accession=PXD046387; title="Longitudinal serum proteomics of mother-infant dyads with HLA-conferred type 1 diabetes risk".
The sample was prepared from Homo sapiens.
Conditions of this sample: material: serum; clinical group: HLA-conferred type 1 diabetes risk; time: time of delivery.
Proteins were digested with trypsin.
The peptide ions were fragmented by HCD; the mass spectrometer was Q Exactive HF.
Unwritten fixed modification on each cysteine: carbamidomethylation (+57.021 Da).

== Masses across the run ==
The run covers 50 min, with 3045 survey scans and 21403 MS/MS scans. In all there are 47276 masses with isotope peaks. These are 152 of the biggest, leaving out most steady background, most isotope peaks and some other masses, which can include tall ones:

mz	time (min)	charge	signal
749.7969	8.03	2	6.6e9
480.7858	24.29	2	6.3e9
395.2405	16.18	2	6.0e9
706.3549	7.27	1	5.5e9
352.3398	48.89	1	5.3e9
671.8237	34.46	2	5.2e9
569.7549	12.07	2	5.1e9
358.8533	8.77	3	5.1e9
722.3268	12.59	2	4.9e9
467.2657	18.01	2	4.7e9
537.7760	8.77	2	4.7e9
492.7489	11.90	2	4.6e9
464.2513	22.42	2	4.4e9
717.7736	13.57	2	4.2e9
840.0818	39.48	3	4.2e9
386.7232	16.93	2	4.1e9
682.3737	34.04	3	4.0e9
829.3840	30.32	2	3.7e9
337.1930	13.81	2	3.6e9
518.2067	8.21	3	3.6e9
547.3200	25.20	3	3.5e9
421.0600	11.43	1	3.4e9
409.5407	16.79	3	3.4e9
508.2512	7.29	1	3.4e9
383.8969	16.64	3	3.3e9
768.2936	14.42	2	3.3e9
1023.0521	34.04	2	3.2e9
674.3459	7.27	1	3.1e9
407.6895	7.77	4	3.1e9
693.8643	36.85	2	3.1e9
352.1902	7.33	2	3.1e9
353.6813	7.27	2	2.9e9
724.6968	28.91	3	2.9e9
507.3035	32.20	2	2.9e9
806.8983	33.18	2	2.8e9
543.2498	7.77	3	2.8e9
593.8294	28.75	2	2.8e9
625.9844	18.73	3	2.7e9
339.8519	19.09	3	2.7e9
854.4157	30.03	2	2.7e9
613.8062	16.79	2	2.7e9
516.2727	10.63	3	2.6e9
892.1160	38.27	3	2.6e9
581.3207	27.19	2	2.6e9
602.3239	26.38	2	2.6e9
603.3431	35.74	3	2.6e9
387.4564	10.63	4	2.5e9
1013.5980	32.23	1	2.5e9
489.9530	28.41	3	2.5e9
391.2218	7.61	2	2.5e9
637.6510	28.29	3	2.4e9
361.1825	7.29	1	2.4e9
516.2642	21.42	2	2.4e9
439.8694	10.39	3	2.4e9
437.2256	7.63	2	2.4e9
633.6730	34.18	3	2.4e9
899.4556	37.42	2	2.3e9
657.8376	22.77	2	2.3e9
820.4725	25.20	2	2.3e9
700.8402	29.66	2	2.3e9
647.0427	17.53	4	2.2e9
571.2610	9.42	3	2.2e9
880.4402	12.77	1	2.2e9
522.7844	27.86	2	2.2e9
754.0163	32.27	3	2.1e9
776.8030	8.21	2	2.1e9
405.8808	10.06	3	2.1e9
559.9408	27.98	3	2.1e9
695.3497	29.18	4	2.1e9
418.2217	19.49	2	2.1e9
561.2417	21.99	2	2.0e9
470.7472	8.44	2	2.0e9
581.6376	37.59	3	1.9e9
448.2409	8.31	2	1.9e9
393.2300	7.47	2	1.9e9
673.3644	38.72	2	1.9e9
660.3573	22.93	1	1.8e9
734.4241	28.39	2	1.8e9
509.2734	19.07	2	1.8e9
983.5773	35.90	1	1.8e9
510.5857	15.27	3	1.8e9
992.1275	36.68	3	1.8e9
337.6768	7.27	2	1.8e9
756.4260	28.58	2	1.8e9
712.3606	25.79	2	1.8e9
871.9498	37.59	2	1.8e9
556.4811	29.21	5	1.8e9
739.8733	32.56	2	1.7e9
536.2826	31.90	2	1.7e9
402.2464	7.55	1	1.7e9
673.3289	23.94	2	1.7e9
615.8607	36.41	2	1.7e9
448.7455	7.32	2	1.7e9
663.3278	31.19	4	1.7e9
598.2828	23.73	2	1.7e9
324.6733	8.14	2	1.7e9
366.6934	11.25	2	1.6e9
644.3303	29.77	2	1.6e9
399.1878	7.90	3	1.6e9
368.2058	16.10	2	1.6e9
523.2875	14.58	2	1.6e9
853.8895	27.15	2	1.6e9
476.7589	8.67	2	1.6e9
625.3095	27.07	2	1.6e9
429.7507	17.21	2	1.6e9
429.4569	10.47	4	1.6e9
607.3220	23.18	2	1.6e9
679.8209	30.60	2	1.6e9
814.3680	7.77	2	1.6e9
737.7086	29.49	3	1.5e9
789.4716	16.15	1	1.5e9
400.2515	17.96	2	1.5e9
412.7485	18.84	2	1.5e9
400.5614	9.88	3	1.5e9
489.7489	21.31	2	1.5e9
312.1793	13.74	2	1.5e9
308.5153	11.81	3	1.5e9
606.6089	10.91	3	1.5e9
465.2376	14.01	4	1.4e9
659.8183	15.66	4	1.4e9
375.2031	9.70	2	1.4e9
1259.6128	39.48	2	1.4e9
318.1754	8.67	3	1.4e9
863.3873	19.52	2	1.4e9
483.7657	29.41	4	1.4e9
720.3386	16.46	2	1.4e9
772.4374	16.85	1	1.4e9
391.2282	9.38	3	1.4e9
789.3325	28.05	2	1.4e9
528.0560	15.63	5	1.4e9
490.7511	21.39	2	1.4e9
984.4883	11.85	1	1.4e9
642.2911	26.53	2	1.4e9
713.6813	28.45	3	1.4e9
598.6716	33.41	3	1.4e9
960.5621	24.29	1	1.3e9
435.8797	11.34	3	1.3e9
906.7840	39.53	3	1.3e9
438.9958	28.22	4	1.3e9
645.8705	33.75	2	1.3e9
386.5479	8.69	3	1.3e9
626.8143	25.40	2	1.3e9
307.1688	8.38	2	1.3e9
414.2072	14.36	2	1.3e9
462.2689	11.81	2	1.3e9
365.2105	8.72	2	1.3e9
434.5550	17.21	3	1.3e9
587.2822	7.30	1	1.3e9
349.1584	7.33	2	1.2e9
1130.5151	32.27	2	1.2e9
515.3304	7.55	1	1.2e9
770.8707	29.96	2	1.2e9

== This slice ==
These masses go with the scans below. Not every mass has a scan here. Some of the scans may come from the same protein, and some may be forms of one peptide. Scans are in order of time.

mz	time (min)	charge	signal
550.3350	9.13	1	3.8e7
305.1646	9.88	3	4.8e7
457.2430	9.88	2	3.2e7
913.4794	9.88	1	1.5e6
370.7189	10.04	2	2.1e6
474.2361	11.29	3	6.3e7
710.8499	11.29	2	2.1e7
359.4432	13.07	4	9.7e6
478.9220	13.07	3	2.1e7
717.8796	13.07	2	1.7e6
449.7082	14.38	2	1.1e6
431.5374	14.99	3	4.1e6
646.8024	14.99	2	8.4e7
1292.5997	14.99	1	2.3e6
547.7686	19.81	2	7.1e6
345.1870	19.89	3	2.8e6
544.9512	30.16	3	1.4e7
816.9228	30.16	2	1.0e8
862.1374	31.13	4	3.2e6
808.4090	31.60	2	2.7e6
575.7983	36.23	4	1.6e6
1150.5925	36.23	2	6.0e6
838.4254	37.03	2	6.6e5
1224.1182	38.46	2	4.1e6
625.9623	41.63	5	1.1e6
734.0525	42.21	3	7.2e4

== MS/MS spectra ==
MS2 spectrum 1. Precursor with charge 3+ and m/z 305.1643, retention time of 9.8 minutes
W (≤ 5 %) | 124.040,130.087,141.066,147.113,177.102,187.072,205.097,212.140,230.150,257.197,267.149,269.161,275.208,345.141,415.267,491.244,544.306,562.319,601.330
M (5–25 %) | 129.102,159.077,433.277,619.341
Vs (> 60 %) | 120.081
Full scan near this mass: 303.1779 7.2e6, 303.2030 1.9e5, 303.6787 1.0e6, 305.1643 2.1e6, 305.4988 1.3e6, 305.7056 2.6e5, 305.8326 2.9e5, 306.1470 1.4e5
Putative peptide: FFGEGTKK
Reliability: very strong, 99%
Other contenders: none
Fragment ions:
120.081  imm(F)
129.102  y1-18
130.087  y1-17
141.066  GT-18 internal
147.113  y1
159.077  GT internal
177.102  FG-28 internal
187.072  GE internal
205.097  FG internal
212.140  TK-18 internal
230.150  TK internal
257.197  y2-18
267.149  a2
275.208  y2
345.141  GEGT internal
415.267  y4-18
433.277  y4
544.306  y5-18
562.319  y5
601.330  y6-18
619.341  y6

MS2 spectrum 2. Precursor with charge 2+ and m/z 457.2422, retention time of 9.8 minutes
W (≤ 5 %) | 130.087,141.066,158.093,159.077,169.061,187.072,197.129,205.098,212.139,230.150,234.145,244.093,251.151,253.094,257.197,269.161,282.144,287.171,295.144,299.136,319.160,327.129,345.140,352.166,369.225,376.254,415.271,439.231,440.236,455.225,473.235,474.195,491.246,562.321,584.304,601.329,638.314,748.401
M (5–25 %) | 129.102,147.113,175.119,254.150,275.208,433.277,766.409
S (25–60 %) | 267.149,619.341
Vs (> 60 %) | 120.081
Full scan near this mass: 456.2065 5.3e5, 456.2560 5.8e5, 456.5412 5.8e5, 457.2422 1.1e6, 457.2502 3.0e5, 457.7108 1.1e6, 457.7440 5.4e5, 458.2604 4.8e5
Same neutral mass as scan 1, at another charge and at about the same time. The peaks in common include that scan's y1, y2, y4, y5 and y6.
Putative peptide: FFGEGTKK
Reliability: very strong, 99%
Other contenders: none
Fragment ions:
120.081  imm(F)
129.102  y1-18
130.087  y1-17
141.066  GT-18 internal
147.113  y1
159.077  GT internal
169.061  GE-18 internal
187.072  GE internal
205.098  FG internal
212.139  TK-18 internal
230.150  TK internal
244.093  GEG internal
257.197  y2-18
267.149  a2
269.161  GTK-18 internal
275.208  y2
287.171  GTK internal
295.144  b2
345.140  GEGT internal
352.166  b3
376.254  y3
415.271  y4-18
433.277  y4
562.321  y5
601.329  y6-18
619.341  y6
748.401  y7-18
766.409  y7

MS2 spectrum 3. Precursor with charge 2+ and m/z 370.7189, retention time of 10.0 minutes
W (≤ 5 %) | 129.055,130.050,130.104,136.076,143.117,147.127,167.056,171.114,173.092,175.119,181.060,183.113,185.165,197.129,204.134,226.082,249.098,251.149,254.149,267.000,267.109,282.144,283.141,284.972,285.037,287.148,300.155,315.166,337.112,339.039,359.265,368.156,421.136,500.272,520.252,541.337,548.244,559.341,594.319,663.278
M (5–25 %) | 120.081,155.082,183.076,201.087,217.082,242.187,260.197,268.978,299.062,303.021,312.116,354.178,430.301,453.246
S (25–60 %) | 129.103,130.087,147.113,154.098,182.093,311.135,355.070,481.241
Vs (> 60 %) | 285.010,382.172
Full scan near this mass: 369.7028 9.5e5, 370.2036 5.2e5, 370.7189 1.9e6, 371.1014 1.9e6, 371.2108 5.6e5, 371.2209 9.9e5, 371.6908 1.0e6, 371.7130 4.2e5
Putative peptide: QAE(-18.01)AVLK
Reliability: strong, 85%
Other contenders: none
Fragment ions:
129.103  y1-18
130.087  y1-17
143.117  AV-28 internal
147.113  y1
171.114  AV internal
182.093  b2-18
183.076  b2-17
242.187  y2-18
260.197  y2
282.144  E(-18.01)AV internal
283.141  a3
311.135  b3
354.178  a4
359.265  y3
382.172  b4
430.301  y4
453.246  a5
481.241  b5
541.337  y5
594.319  b6

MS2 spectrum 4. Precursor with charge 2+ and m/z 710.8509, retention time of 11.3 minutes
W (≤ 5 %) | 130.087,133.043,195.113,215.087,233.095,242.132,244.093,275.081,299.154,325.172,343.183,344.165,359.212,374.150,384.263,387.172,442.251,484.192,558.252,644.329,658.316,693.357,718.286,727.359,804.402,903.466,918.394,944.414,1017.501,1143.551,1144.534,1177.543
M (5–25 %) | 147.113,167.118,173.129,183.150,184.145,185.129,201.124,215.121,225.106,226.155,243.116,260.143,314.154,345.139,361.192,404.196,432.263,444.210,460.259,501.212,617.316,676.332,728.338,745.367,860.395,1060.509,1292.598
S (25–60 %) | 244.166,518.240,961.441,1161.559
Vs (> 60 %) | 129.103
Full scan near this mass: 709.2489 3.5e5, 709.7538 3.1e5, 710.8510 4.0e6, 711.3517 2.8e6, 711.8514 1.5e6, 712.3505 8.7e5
Putative peptide: KMTVTDQVNCPK
Reliability: very strong, 99%
Other contenders: none
Fragment ions:
129.103  y1-18
130.087  y1-17
133.043  imm(C(cam))
147.113  y1
173.129  TV-28 internal
201.124  TV internal
215.087  MT-18 internal
226.155  y2-18
233.095  MT internal
242.132  b2-18
243.116  b2-17
244.093  DQ internal
244.166  y2
260.143  b2
275.081  NC internal
343.183  b3-18
344.165  b3-17
345.139  TDQ internal
361.192  b3
374.150  VNC internal
387.172  y3-17
404.196  y3
432.263  a4
442.251  b4-18
444.210  VTDQ internal
460.259  b4
501.212  y4-17
518.240  y4
676.332  b6
728.338  y6-17
745.367  y6
860.395  y7
903.466  b8
944.414  y8-17
961.441  y8
1017.501  b9
1060.509  y9
1143.551  y10-18
1144.534  y10-17
1161.559  y10
1177.543  b10
1292.598  y11

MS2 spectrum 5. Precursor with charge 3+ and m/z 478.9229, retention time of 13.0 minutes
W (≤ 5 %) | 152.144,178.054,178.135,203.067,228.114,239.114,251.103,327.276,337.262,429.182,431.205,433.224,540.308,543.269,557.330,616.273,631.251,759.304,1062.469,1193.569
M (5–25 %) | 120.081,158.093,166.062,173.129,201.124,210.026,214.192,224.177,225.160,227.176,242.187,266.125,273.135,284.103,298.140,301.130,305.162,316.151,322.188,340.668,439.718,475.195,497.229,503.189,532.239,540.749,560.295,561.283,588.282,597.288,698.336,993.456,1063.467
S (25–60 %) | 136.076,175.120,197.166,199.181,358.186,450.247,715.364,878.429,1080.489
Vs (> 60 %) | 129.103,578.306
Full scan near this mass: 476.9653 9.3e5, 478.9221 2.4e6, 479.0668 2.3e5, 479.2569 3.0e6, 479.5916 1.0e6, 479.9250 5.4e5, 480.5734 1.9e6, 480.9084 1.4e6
Putative peptide: KIISDYHQQFR
Reliability: very strong, 99%
Other contenders: none
Fragment ions:
120.081  imm(F)
136.076  imm(Y)
158.093  y1-17
173.129  IS-28 internal
175.120  y1
199.181  II-28 internal
201.124  IS internal
203.067  SD internal
214.192  a2
224.177  b2-18
225.160  b2-17
227.176  II internal
242.187  b2
266.125  HQ internal
273.135  YH-28 internal
298.140  ISD-18 internal
301.130  YH internal
305.162  y2-17
316.151  ISD internal
322.188  y2
327.276  a3
337.262  b3-18
358.186  y5(2+)
431.205  y6-17(2+)
433.224  y3-17
439.718  y6(2+)
450.247  y3
497.229  y7(2+)
503.189  SDYH internal
532.239  y8-17(2+)
540.308  b5-17
540.749  y8(2+)
557.330  b5
560.295  y4-18
561.283  y4-17
578.306  y4
588.282  y9-18(2+)
597.288  y9(2+)
698.336  y5-17
715.364  y5
878.429  y6
993.456  y7
1062.469  y8-18
1063.467  y8-17
1080.489  y8
1193.569  y9

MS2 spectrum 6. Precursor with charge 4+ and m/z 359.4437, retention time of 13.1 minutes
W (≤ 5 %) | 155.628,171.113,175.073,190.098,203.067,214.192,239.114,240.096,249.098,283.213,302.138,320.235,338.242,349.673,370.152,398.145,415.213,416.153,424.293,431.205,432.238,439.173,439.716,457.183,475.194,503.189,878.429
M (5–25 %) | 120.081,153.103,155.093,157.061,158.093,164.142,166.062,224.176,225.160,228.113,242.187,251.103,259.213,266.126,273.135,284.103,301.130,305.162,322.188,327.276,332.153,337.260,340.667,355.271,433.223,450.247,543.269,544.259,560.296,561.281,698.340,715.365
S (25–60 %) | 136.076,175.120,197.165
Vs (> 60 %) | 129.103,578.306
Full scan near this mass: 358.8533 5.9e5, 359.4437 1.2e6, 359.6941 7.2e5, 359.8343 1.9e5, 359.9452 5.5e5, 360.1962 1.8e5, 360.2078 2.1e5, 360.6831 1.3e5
Same neutral mass as scan 5, in a different charge state and at about the same time. The peaks in common include scan 5's b2, y1, y2, y3, y4, y5, y6 and y6(2+).
Putative peptide: KIISDYHQQFR
Reliability: very strong, 99%
Other contenders: none
Fragment ions:
120.081  imm(F)
136.076  imm(Y)
158.093  y1-17
175.073  SD-28 internal
175.120  y1
203.067  SD internal
214.192  a2
224.176  b2-18
225.160  b2-17
242.187  b2
266.126  HQ internal
273.135  YH-28 internal
301.130  YH internal
305.162  y2-17
322.188  y2
327.276  a3
337.260  b3-18
338.242  b3-17
349.673  y5-17(2+)
355.271  b3
424.293  b4-18
431.205  y6-17(2+)
432.238  y3-18
433.223  y3-17
439.716  y6(2+)
450.247  y3
503.189  SDYH internal
560.296  y4-18
561.281  y4-17
578.306  y4
698.340  y5-17
715.365  y5
878.429  y6

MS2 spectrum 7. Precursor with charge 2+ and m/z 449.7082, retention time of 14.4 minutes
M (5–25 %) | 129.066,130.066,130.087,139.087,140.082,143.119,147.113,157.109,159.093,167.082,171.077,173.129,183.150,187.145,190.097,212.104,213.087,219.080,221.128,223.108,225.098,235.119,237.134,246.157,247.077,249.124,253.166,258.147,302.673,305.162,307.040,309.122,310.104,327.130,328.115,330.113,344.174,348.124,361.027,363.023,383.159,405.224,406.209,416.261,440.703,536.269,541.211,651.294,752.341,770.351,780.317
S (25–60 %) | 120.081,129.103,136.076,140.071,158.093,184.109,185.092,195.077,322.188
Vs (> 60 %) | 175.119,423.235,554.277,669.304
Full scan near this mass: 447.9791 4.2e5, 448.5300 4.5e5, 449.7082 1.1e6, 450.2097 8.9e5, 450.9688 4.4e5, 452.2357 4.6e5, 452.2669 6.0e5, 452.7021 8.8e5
Putative peptide: QTDMTFR
Reliability: very strong, 99%
Other contenders: none
Fragment ions:
120.081  imm(F)
157.109  y1-18
158.093  y1-17
175.119  y1
212.104  b2-18
213.087  b2-17
219.080  DM-28 internal
221.128  TF-28 internal
247.077  DM internal
249.124  TF internal
305.162  y2-17
322.188  y2
327.130  b3-18
328.115  b3-17
330.113  TDM-18 internal
348.124  TDM internal
405.224  y3-18
406.209  y3-17
423.235  y3
440.703  prec-18(2+)
536.269  y4-18
554.277  y4
651.294  y5-18
669.304  y5
752.341  y6-18
770.351  y6

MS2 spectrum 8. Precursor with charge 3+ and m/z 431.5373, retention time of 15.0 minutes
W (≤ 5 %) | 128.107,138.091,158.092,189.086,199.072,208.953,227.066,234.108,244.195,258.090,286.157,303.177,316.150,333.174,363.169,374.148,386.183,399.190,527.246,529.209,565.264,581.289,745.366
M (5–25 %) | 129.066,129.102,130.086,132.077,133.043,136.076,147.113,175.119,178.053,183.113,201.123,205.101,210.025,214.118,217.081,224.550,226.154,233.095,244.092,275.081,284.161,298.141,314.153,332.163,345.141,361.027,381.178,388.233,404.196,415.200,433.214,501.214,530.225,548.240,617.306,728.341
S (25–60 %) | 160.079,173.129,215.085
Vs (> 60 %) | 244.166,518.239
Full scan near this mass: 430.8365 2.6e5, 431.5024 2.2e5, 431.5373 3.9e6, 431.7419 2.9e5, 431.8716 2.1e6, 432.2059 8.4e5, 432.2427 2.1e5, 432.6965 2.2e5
Compared with scan 4, the neutral mass is about 128.10 Da lighter. Shared peaks include scan 4's y1, y2, y3, y4 and y6. Shifted by that mass: that scan's b3 to 233.095 (b2 here), b4 to 332.163 (b3 here), b6 to 548.240 (b5 here).
Putative peptide: MTVTDQVNCPK
Reliability: very strong, 99%
Other contenders: none
Fragment ions:
129.102  y1-18
130.086  y1-17
133.043  imm(C(cam))
147.113  y1
173.129  TV-28 internal
183.113  TV-18 internal
189.086  TD-28 internal
199.072  TD-18 internal
201.123  TV internal
205.101  a2
214.118  VN internal
215.085  b2-18
217.081  TD internal
226.154  y2-18
233.095  b2
244.092  DQ internal
244.166  y2
258.090  CP internal
275.081  NC internal
298.141  VTD-18 internal
314.153  b3-18
316.150  VTD internal
332.163  b3
345.141  TDQ internal
374.148  VNC internal
386.183  y3-18
404.196  y3
415.200  b4-18
433.214  b4
501.214  y4-17
518.239  y4
530.225  b5-18
548.240  b5
617.306  y5
728.341  y6-17
745.366  y6

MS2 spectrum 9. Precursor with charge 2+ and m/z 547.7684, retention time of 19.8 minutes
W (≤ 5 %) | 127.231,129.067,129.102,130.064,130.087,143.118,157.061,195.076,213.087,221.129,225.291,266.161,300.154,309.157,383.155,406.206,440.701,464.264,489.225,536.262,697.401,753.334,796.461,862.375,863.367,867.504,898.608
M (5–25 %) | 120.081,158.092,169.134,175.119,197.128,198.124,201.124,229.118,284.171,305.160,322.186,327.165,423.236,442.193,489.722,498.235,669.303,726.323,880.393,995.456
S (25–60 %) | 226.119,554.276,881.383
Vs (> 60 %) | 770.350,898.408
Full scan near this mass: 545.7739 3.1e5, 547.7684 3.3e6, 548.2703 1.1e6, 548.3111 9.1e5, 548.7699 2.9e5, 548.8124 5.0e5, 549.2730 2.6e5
Compared with scan 7, the neutral mass is about 196.12 Da heavier. Shared peaks include that scan's y1, y2, y3, y4, y5 and y6.
Putative peptide: VPQTDMTFR
Reliability: very strong, 99%
Other contenders: none
Fragment ions:
120.081  imm(F)
158.092  y1-17
169.134  a2
175.119  y1
197.128  b2
198.124  PQ-28 internal
226.119  PQ internal
305.160  y2-17
309.157  PQT-18 internal
322.186  y2
327.165  PQT internal
406.206  y3-17
423.236  y3
440.701  y7-18(2+)
442.193  PQTD internal
489.225  y8-18(2+)
489.722  y8-17(2+)
498.235  y8(2+)
536.262  y4-18
554.276  y4
669.303  y5
770.350  y6
880.393  y7-18
881.383  y7-17
898.408  y7
995.456  y8

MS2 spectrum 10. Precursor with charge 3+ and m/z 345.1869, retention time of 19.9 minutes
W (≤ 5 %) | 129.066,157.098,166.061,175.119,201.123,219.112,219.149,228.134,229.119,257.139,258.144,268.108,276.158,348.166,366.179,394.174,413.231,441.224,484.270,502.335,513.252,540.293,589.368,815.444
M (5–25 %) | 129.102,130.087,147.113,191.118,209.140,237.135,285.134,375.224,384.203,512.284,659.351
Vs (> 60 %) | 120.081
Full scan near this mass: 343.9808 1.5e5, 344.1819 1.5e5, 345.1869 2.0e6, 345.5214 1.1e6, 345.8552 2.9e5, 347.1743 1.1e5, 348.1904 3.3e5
Putative peptide: FAGVFHVEK
Reliability: very strong, 99%
Other contenders: none
Fragment ions:
120.081  imm(F)
129.066  AG internal
129.102  y1-18
130.087  y1-17
147.113  y1
157.098  GV internal
191.118  a2
201.123  VE-28 internal
209.140  HV-28 internal
219.112  b2
228.134  AGV internal
229.119  VE internal
237.135  HV internal
257.139  FH-28 internal
258.144  y2-18
276.158  y2
285.134  FH internal
348.166  HVE-18 internal
366.179  HVE internal
375.224  y3
384.203  VFH internal
441.224  GVFH internal
512.284  y4
659.351  y5
815.444  y7

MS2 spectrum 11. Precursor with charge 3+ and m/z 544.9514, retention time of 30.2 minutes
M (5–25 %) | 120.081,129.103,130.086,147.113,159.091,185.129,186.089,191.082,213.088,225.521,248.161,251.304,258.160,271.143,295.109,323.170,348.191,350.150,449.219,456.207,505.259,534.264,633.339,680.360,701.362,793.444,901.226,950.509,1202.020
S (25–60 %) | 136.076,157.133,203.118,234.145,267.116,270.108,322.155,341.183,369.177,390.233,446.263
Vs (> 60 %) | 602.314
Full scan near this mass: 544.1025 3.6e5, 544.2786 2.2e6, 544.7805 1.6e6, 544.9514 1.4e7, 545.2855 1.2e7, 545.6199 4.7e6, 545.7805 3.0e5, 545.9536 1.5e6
Putative peptide: ALYWVNGQVPDGVSK
Reliability: very strong, 99%
Other contenders: none
Fragment ions:
129.103  y1-18
130.086  y1-17
136.076  imm(Y)
147.113  y1
157.133  a2
159.091  imm(W)
185.129  b2
186.089  GQ internal
213.088  PD internal
234.145  y2
270.108  PDG internal
322.155  YW-28 internal
348.191  b3
350.150  YW internal
369.177  VPDG internal
390.233  y4
449.219  YWV internal
456.207  PDGVS internal
505.259  y5
534.264  b4
602.314  y6
633.339  b5

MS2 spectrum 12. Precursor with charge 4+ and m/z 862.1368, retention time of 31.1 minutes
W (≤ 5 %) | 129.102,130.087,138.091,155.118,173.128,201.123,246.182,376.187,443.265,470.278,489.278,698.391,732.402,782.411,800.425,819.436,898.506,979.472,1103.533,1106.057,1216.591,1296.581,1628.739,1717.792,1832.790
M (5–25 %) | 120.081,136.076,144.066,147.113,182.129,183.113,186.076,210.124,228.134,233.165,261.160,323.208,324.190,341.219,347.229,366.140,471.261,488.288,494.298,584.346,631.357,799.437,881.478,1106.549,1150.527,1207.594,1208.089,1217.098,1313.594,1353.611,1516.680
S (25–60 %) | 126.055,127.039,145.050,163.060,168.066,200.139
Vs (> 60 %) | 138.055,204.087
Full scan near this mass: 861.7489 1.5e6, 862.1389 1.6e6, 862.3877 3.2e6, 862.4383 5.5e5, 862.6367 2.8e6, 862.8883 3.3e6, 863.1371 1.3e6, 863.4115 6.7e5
Putative peptide: unidentified

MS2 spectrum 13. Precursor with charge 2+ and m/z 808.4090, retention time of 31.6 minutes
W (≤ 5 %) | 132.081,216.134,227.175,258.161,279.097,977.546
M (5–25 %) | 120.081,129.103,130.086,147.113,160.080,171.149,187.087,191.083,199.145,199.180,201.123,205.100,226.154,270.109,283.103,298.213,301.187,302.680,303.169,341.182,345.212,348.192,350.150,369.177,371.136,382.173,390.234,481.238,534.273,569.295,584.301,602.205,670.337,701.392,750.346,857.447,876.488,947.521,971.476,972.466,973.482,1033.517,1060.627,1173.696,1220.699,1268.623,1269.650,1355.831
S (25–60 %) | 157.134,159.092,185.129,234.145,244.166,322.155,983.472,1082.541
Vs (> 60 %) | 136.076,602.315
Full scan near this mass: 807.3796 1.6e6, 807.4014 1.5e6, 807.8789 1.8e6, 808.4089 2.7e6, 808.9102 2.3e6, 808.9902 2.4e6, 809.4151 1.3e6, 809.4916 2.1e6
Compared with scan 11, this peptide measures about 17.03 Da lighter. The peaks in common include scan 11's b2, b3, b4, y1, y2, y4 and y6.
Putative peptide: ALYWVN(-17.03)GQVPDGVSK
Reliability: weak, 55%
Other contenders: ALYWVNGQ(-17.03)VPDGVSK [very weak, 20%]
The doubt is over which residue is modified.
Fragment ions (first sequence):
129.103  y1-18
130.086  y1-17
136.076  imm(Y)
147.113  y1
157.134  a2
159.092  imm(W)
185.129  b2
216.134  y2-18
234.145  y2
270.109  PDG internal
283.103  N(-17.03)GQ internal
322.155  YW-28 internal
348.192  b3
350.150  YW internal
369.177  VPDG internal
382.173  VN(-17.03)GQ internal
390.234  y4
534.273  b4
584.301  y6-18
602.315  y6
701.392  y7
983.472  y10
1082.541  y11
1268.623  y12

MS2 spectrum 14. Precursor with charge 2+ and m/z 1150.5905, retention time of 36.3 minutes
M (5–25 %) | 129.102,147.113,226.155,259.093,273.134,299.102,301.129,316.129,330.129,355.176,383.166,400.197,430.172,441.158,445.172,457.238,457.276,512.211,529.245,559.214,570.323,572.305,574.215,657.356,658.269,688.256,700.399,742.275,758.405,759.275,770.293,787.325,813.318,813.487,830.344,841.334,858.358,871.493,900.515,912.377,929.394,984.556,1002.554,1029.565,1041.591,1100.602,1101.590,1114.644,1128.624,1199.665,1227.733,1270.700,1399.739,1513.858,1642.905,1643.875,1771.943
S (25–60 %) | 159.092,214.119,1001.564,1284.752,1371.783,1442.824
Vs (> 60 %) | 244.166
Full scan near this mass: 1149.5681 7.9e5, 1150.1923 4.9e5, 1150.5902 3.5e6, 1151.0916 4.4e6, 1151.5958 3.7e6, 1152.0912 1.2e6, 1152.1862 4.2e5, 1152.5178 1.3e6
Putative peptide: VNWEEEAASGLLTSLKDNVPK
Reliability: very strong, 99%
Other contenders: none
Fragment ions:
129.102  y1-18
147.113  y1
159.092  imm(W)
214.119  b2
226.155  y2-18
244.166  y2
259.093  EE internal
273.134  NW-28 internal
301.129  NW internal
316.129  WE internal
330.129  EEA internal
383.166  b3-17
400.197  b3
430.172  NWE internal
445.172  WEE internal
457.238  KDNV internal
457.276  y4
512.211  b4-17
529.245  b4
559.214  NWEE internal
572.305  y5
574.215  WEEE internal
700.399  y6
770.293  b6-17
787.325  b6
813.487  y7
841.334  b7-17
858.358  b7
900.515  y8
912.377  b8-17
929.394  b8
1001.564  y9
1114.644  y10
1227.733  y11
1284.752  y12
1371.783  y13
1442.824  y14
1513.858  y15
1642.905  y16
1771.943  y17

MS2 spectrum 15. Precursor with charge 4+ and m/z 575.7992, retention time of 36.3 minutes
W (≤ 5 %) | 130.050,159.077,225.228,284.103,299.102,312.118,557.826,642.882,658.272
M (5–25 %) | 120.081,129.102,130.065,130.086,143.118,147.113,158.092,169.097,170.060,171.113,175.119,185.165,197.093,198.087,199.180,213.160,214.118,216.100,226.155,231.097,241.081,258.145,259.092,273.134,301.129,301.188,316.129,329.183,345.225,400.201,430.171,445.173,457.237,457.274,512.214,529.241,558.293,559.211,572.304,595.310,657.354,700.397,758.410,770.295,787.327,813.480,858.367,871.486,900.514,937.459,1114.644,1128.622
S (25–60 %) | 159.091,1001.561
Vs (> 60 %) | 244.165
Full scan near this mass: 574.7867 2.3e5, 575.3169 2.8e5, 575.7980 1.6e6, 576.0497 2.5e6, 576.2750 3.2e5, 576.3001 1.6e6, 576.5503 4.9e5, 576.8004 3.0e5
The same neutral mass as scan 14, in a different charge state and at about the same time. Shared peaks include that scan's y2, y4, y5, y6, y7, y8, y9 and y10.
Putative peptide: VNWEEEAASGLLTSLKDNVPK
Reliability: very strong, 99%
Other contenders: none
Fragment ions:
129.102  y1-18
130.086  y1-17
143.118  GL-28 internal
147.113  y1
159.077  AS internal
159.091  imm(W)
171.113  GL internal
197.093  b2-17
198.087  ASG-18 internal
214.118  b2
216.100  ASG internal
226.155  y2-18
231.097  EE-28 internal
241.081  EE-18 internal
244.165  y2
258.145  SGL internal
259.092  EE internal
273.134  NW-28 internal
301.129  NW internal
316.129  WE internal
329.183  ASGL internal
400.201  b3
430.171  NWE internal
445.173  WEE internal
457.237  KDNV internal
457.274  y4
512.214  b4-17
529.241  b4
557.826  y10(2+)
559.211  NWEE internal
572.304  y5
642.882  y12(2+)
700.397  y6
770.295  b6-17
787.327  b6
813.480  y7
858.367  b7
900.514  y8
1001.561  y9
1114.644  y10

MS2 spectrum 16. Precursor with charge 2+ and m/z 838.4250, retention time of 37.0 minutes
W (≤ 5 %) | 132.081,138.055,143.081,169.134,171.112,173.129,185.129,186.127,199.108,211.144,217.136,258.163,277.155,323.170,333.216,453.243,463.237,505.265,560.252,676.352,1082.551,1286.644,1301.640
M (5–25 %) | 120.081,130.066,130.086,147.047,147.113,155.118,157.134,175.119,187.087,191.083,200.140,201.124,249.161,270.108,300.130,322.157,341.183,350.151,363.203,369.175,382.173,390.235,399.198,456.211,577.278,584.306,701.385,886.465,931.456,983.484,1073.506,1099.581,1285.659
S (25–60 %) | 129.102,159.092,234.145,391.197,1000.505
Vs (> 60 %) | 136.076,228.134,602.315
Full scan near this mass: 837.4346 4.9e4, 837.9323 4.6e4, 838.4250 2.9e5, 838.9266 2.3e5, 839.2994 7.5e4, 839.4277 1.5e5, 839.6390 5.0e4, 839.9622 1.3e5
Against scan 11, the neutral mass is about 43.00 Da heavier. Shared peaks include scan 11's y1, y2, y4, y5 and y6. Moved by the same mass: scan 11's b2 to 228.134, b3 to 391.197, b4 to 577.278, b5 to 676.352.
Putative peptide: (+43.01)-ALYWVNGQVPDGVSK
Reliability: strong, 85%
Other contenders: none
Fragment ions:
129.102  y1-18
130.086  y1-17
136.076  imm(Y)
147.113  y1
159.092  imm(W)
200.140  a2
228.134  b2
234.145  y2
249.161  LY-28 internal
270.108  PDG internal
277.155  LY internal
300.130  NGQ internal
322.157  YW-28 internal
333.216  y3
350.151  YW internal
363.203  a3
369.175  VPDG internal
390.235  y4
391.197  b3
399.198  VNGQ internal
456.211  PDGVS internal
463.237  LYW internal
505.265  y5
577.278  b4
584.306  y6-18
602.315  y6
676.352  b5
701.385  y7
886.465  y9
983.484  y10-17
1000.505  y10
1082.551  y11-17
1099.581  y11
1285.659  y12

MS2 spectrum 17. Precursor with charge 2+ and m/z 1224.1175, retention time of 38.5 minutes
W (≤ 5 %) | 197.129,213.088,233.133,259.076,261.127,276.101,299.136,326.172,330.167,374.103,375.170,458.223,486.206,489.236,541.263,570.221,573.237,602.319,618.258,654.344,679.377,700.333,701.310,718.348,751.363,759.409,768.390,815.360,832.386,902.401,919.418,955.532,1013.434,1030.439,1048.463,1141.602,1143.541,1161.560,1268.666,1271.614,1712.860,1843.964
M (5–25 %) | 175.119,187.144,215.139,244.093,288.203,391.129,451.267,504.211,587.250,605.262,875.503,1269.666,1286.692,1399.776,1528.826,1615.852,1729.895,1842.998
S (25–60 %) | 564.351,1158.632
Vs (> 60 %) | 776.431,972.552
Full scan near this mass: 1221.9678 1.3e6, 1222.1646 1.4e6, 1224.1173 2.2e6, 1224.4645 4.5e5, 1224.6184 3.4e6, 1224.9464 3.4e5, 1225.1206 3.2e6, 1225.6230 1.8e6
Putative peptide: TIDQM(+15.99)LNSELQWPVPDIYLR
Reliability: very strong, 99%
Other contenders: none
Fragment ions:
175.119  y1
187.144  a2
197.129  b2-18
213.088  PD internal
215.139  b2
233.133  M(+15.99)L-28 internal
244.093  DQ internal
261.127  M(+15.99)L internal
276.101  QM(+15.99) internal
288.203  y2
326.172  PDI internal
330.167  b3
375.170  M(+15.99)LN internal
391.129  DQM(+15.99) internal
451.267  y3
458.223  b4
489.236  PDIY internal
504.211  IDQM(+15.99) internal
541.263  b5-64
564.351  y4
587.250  b5-18
602.319  PDIYL internal
605.262  b5
654.344  b6-64
679.377  y5
700.333  b6-18
718.348  b6
759.409  y6-17
768.390  b7-64
776.431  y6
815.360  b7-17
832.386  b7
875.503  y7
902.401  b8-17
919.418  b8
955.532  y8-17
972.552  y8
1048.463  b9
1141.602  y9-17
1143.541  b10-18
1158.632  y9
1269.666  y10-17
1286.692  y10
1399.776  y11
1528.826  y12
1615.852  y13
1712.860  y14-17
1729.895  y14

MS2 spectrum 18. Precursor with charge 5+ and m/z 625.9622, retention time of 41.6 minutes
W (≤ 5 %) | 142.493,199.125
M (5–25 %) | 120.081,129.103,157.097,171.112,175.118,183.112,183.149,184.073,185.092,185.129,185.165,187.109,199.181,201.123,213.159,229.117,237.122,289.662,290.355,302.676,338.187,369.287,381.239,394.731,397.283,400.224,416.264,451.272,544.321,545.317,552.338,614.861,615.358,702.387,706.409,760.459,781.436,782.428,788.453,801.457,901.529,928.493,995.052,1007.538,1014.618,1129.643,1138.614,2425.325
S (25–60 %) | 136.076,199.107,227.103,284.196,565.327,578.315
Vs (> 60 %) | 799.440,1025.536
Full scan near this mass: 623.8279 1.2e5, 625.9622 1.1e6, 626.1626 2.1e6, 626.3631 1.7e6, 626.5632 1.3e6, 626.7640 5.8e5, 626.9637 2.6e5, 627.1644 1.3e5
Putative peptide: RVHANPLLIDVVTYLVALIPEPSAQQLR
Reliability: very strong, 99%
Other contenders: none
Fragment ions:
120.081  b2-17(2+)
136.076  imm(Y)
157.097  PS-28 internal
171.112  VA internal
175.118  y1
183.112  VT-18 internal
185.092  PS internal
185.129  AL internal
185.165  LV-28 internal
199.107  PE-28 internal
201.123  VT internal
213.159  LV internal
227.103  PE internal
229.117  ID internal
284.196  LVA internal
289.662  b5(2+)
338.187  b6(2+)
394.731  b7(2+)
397.283  LVAL internal
400.224  y7(2+)
416.264  y3
451.272  b8(2+)
544.321  y4
552.338  PLLID internal
565.327  b10(2+)
578.315  b5
614.861  b11(2+)
615.358  y5
702.387  y6
706.409  b13-17(2+)
760.459  a7
781.436  y7-18
788.453  b7
799.440  y7
901.529  b8
928.493  y8
1007.538  y9-18
1014.618  b9
1025.536  y9
1129.643  b10
1138.614  y10

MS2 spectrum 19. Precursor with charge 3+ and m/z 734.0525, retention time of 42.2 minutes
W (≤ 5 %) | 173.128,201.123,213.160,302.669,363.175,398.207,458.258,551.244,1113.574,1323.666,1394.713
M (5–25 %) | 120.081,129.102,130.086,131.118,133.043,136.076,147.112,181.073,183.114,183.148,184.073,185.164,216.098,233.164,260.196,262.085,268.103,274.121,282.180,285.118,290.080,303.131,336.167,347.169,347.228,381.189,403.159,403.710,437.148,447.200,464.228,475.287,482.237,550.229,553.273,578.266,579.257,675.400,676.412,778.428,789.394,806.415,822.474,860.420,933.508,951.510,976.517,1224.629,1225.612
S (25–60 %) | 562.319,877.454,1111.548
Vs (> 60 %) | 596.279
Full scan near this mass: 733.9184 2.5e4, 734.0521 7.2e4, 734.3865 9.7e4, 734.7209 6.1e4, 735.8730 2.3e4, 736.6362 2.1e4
Putative peptide: (+43.01)-HSITNPLAVLCEFISQSIK
Reliability: strong, 90%
Other contenders: none
Fragment ions:
120.081  imm(F)
129.102  y1-18
130.086  y1-17
133.043  imm(C(cam))
147.112  y1
173.128  SI-28 internal
181.073  b1
183.114  SI-18 internal
185.164  VL-28 internal
201.123  SI internal
213.160  VL internal
216.098  TN internal
260.196  y2
262.085  CE-28 internal
268.103  b2
274.121  LC internal
282.180  PLA internal
285.118  SQS-18 internal
290.080  CE internal
303.131  SQS internal
347.169  b6(2+)
347.228  y3
363.175  b3-18
381.189  b3
403.710  b7(2+)
437.148  CEF internal
458.258  y4-17
464.228  b4-18
475.287  y4
482.237  b4
550.229  LCEF internal
562.319  y5
578.266  b5-18
579.257  b5-17
596.279  b5
675.400  y6
789.394  b7-17
806.415  b7
822.474  y7
860.420  b8-17
877.454  b8
933.508  y8-18
951.510  y8
976.517  b9
1111.548  y9
1224.629  y10
1394.713  y12

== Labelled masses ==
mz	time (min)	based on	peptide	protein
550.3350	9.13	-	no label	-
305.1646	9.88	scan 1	FFGEGTKK	APOB
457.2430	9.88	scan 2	FFGEGTKK	APOB
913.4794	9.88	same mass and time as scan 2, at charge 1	FFGEGTKK	APOB
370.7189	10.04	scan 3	QAE(-18.01)AVLK	APOB
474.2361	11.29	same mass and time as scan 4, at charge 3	KMTVTDQVNCPK	APOD
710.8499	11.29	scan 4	KMTVTDQVNCPK	APOD
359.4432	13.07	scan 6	KIISDYHQQFR	APOB
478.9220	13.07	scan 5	KIISDYHQQFR	APOB
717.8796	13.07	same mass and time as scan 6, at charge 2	KIISDYHQQFR	APOB
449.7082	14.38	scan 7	QTDMTFR	APOB
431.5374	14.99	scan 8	MTVTDQVNCPK	APOD
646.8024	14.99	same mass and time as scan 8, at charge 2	MTVTDQVNCPK	APOD
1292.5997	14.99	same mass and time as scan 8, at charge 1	MTVTDQVNCPK	APOD
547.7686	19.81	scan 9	VPQTDMTFR	APOB
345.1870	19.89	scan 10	FAGVFHVEK	CD44
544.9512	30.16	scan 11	ALYWVNGQVPDGVSK	APOB
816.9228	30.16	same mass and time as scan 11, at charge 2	ALYWVNGQVPDGVSK	APOB
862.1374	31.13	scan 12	no label	-
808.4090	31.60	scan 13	ALYWVN(-17.03)GQVPDGVSK (uncertain)	APOB, if the peptide is right
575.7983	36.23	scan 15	VNWEEEAASGLLTSLKDNVPK	APOB
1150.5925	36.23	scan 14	VNWEEEAASGLLTSLKDNVPK	APOB
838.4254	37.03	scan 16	(+43.01)-ALYWVNGQVPDGVSK	APOB
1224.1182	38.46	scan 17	TIDQM(+15.99)LNSELQWPVPDIYLR	APOB
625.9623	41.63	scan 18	RVHANPLLIDVVTYLVALIPEPSAQQLR	APOB
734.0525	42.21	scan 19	(+43.01)-HSITNPLAVLCEFISQSIK	APOB

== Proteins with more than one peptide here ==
- Scans 1, 2, 3, 5, 6, 7, 9, 11, 14, 15, 16, 17, 18 and 19: 10 peptides of Apolipoprotein B-100 (APOB, P04114). These scans cover residues 298-305, 321-327, 400-427, 718-732, 1216-1224, 2675-2694, 3184-3202, 4056-4076 and 4486-4496 of its 4563 residues. Scan 13 may belong here too.
- Scans 4 and 8: 2 peptides of Apolipoprotein D (APOD, P05090). These scans cover residues 176-187 of its 189 residues.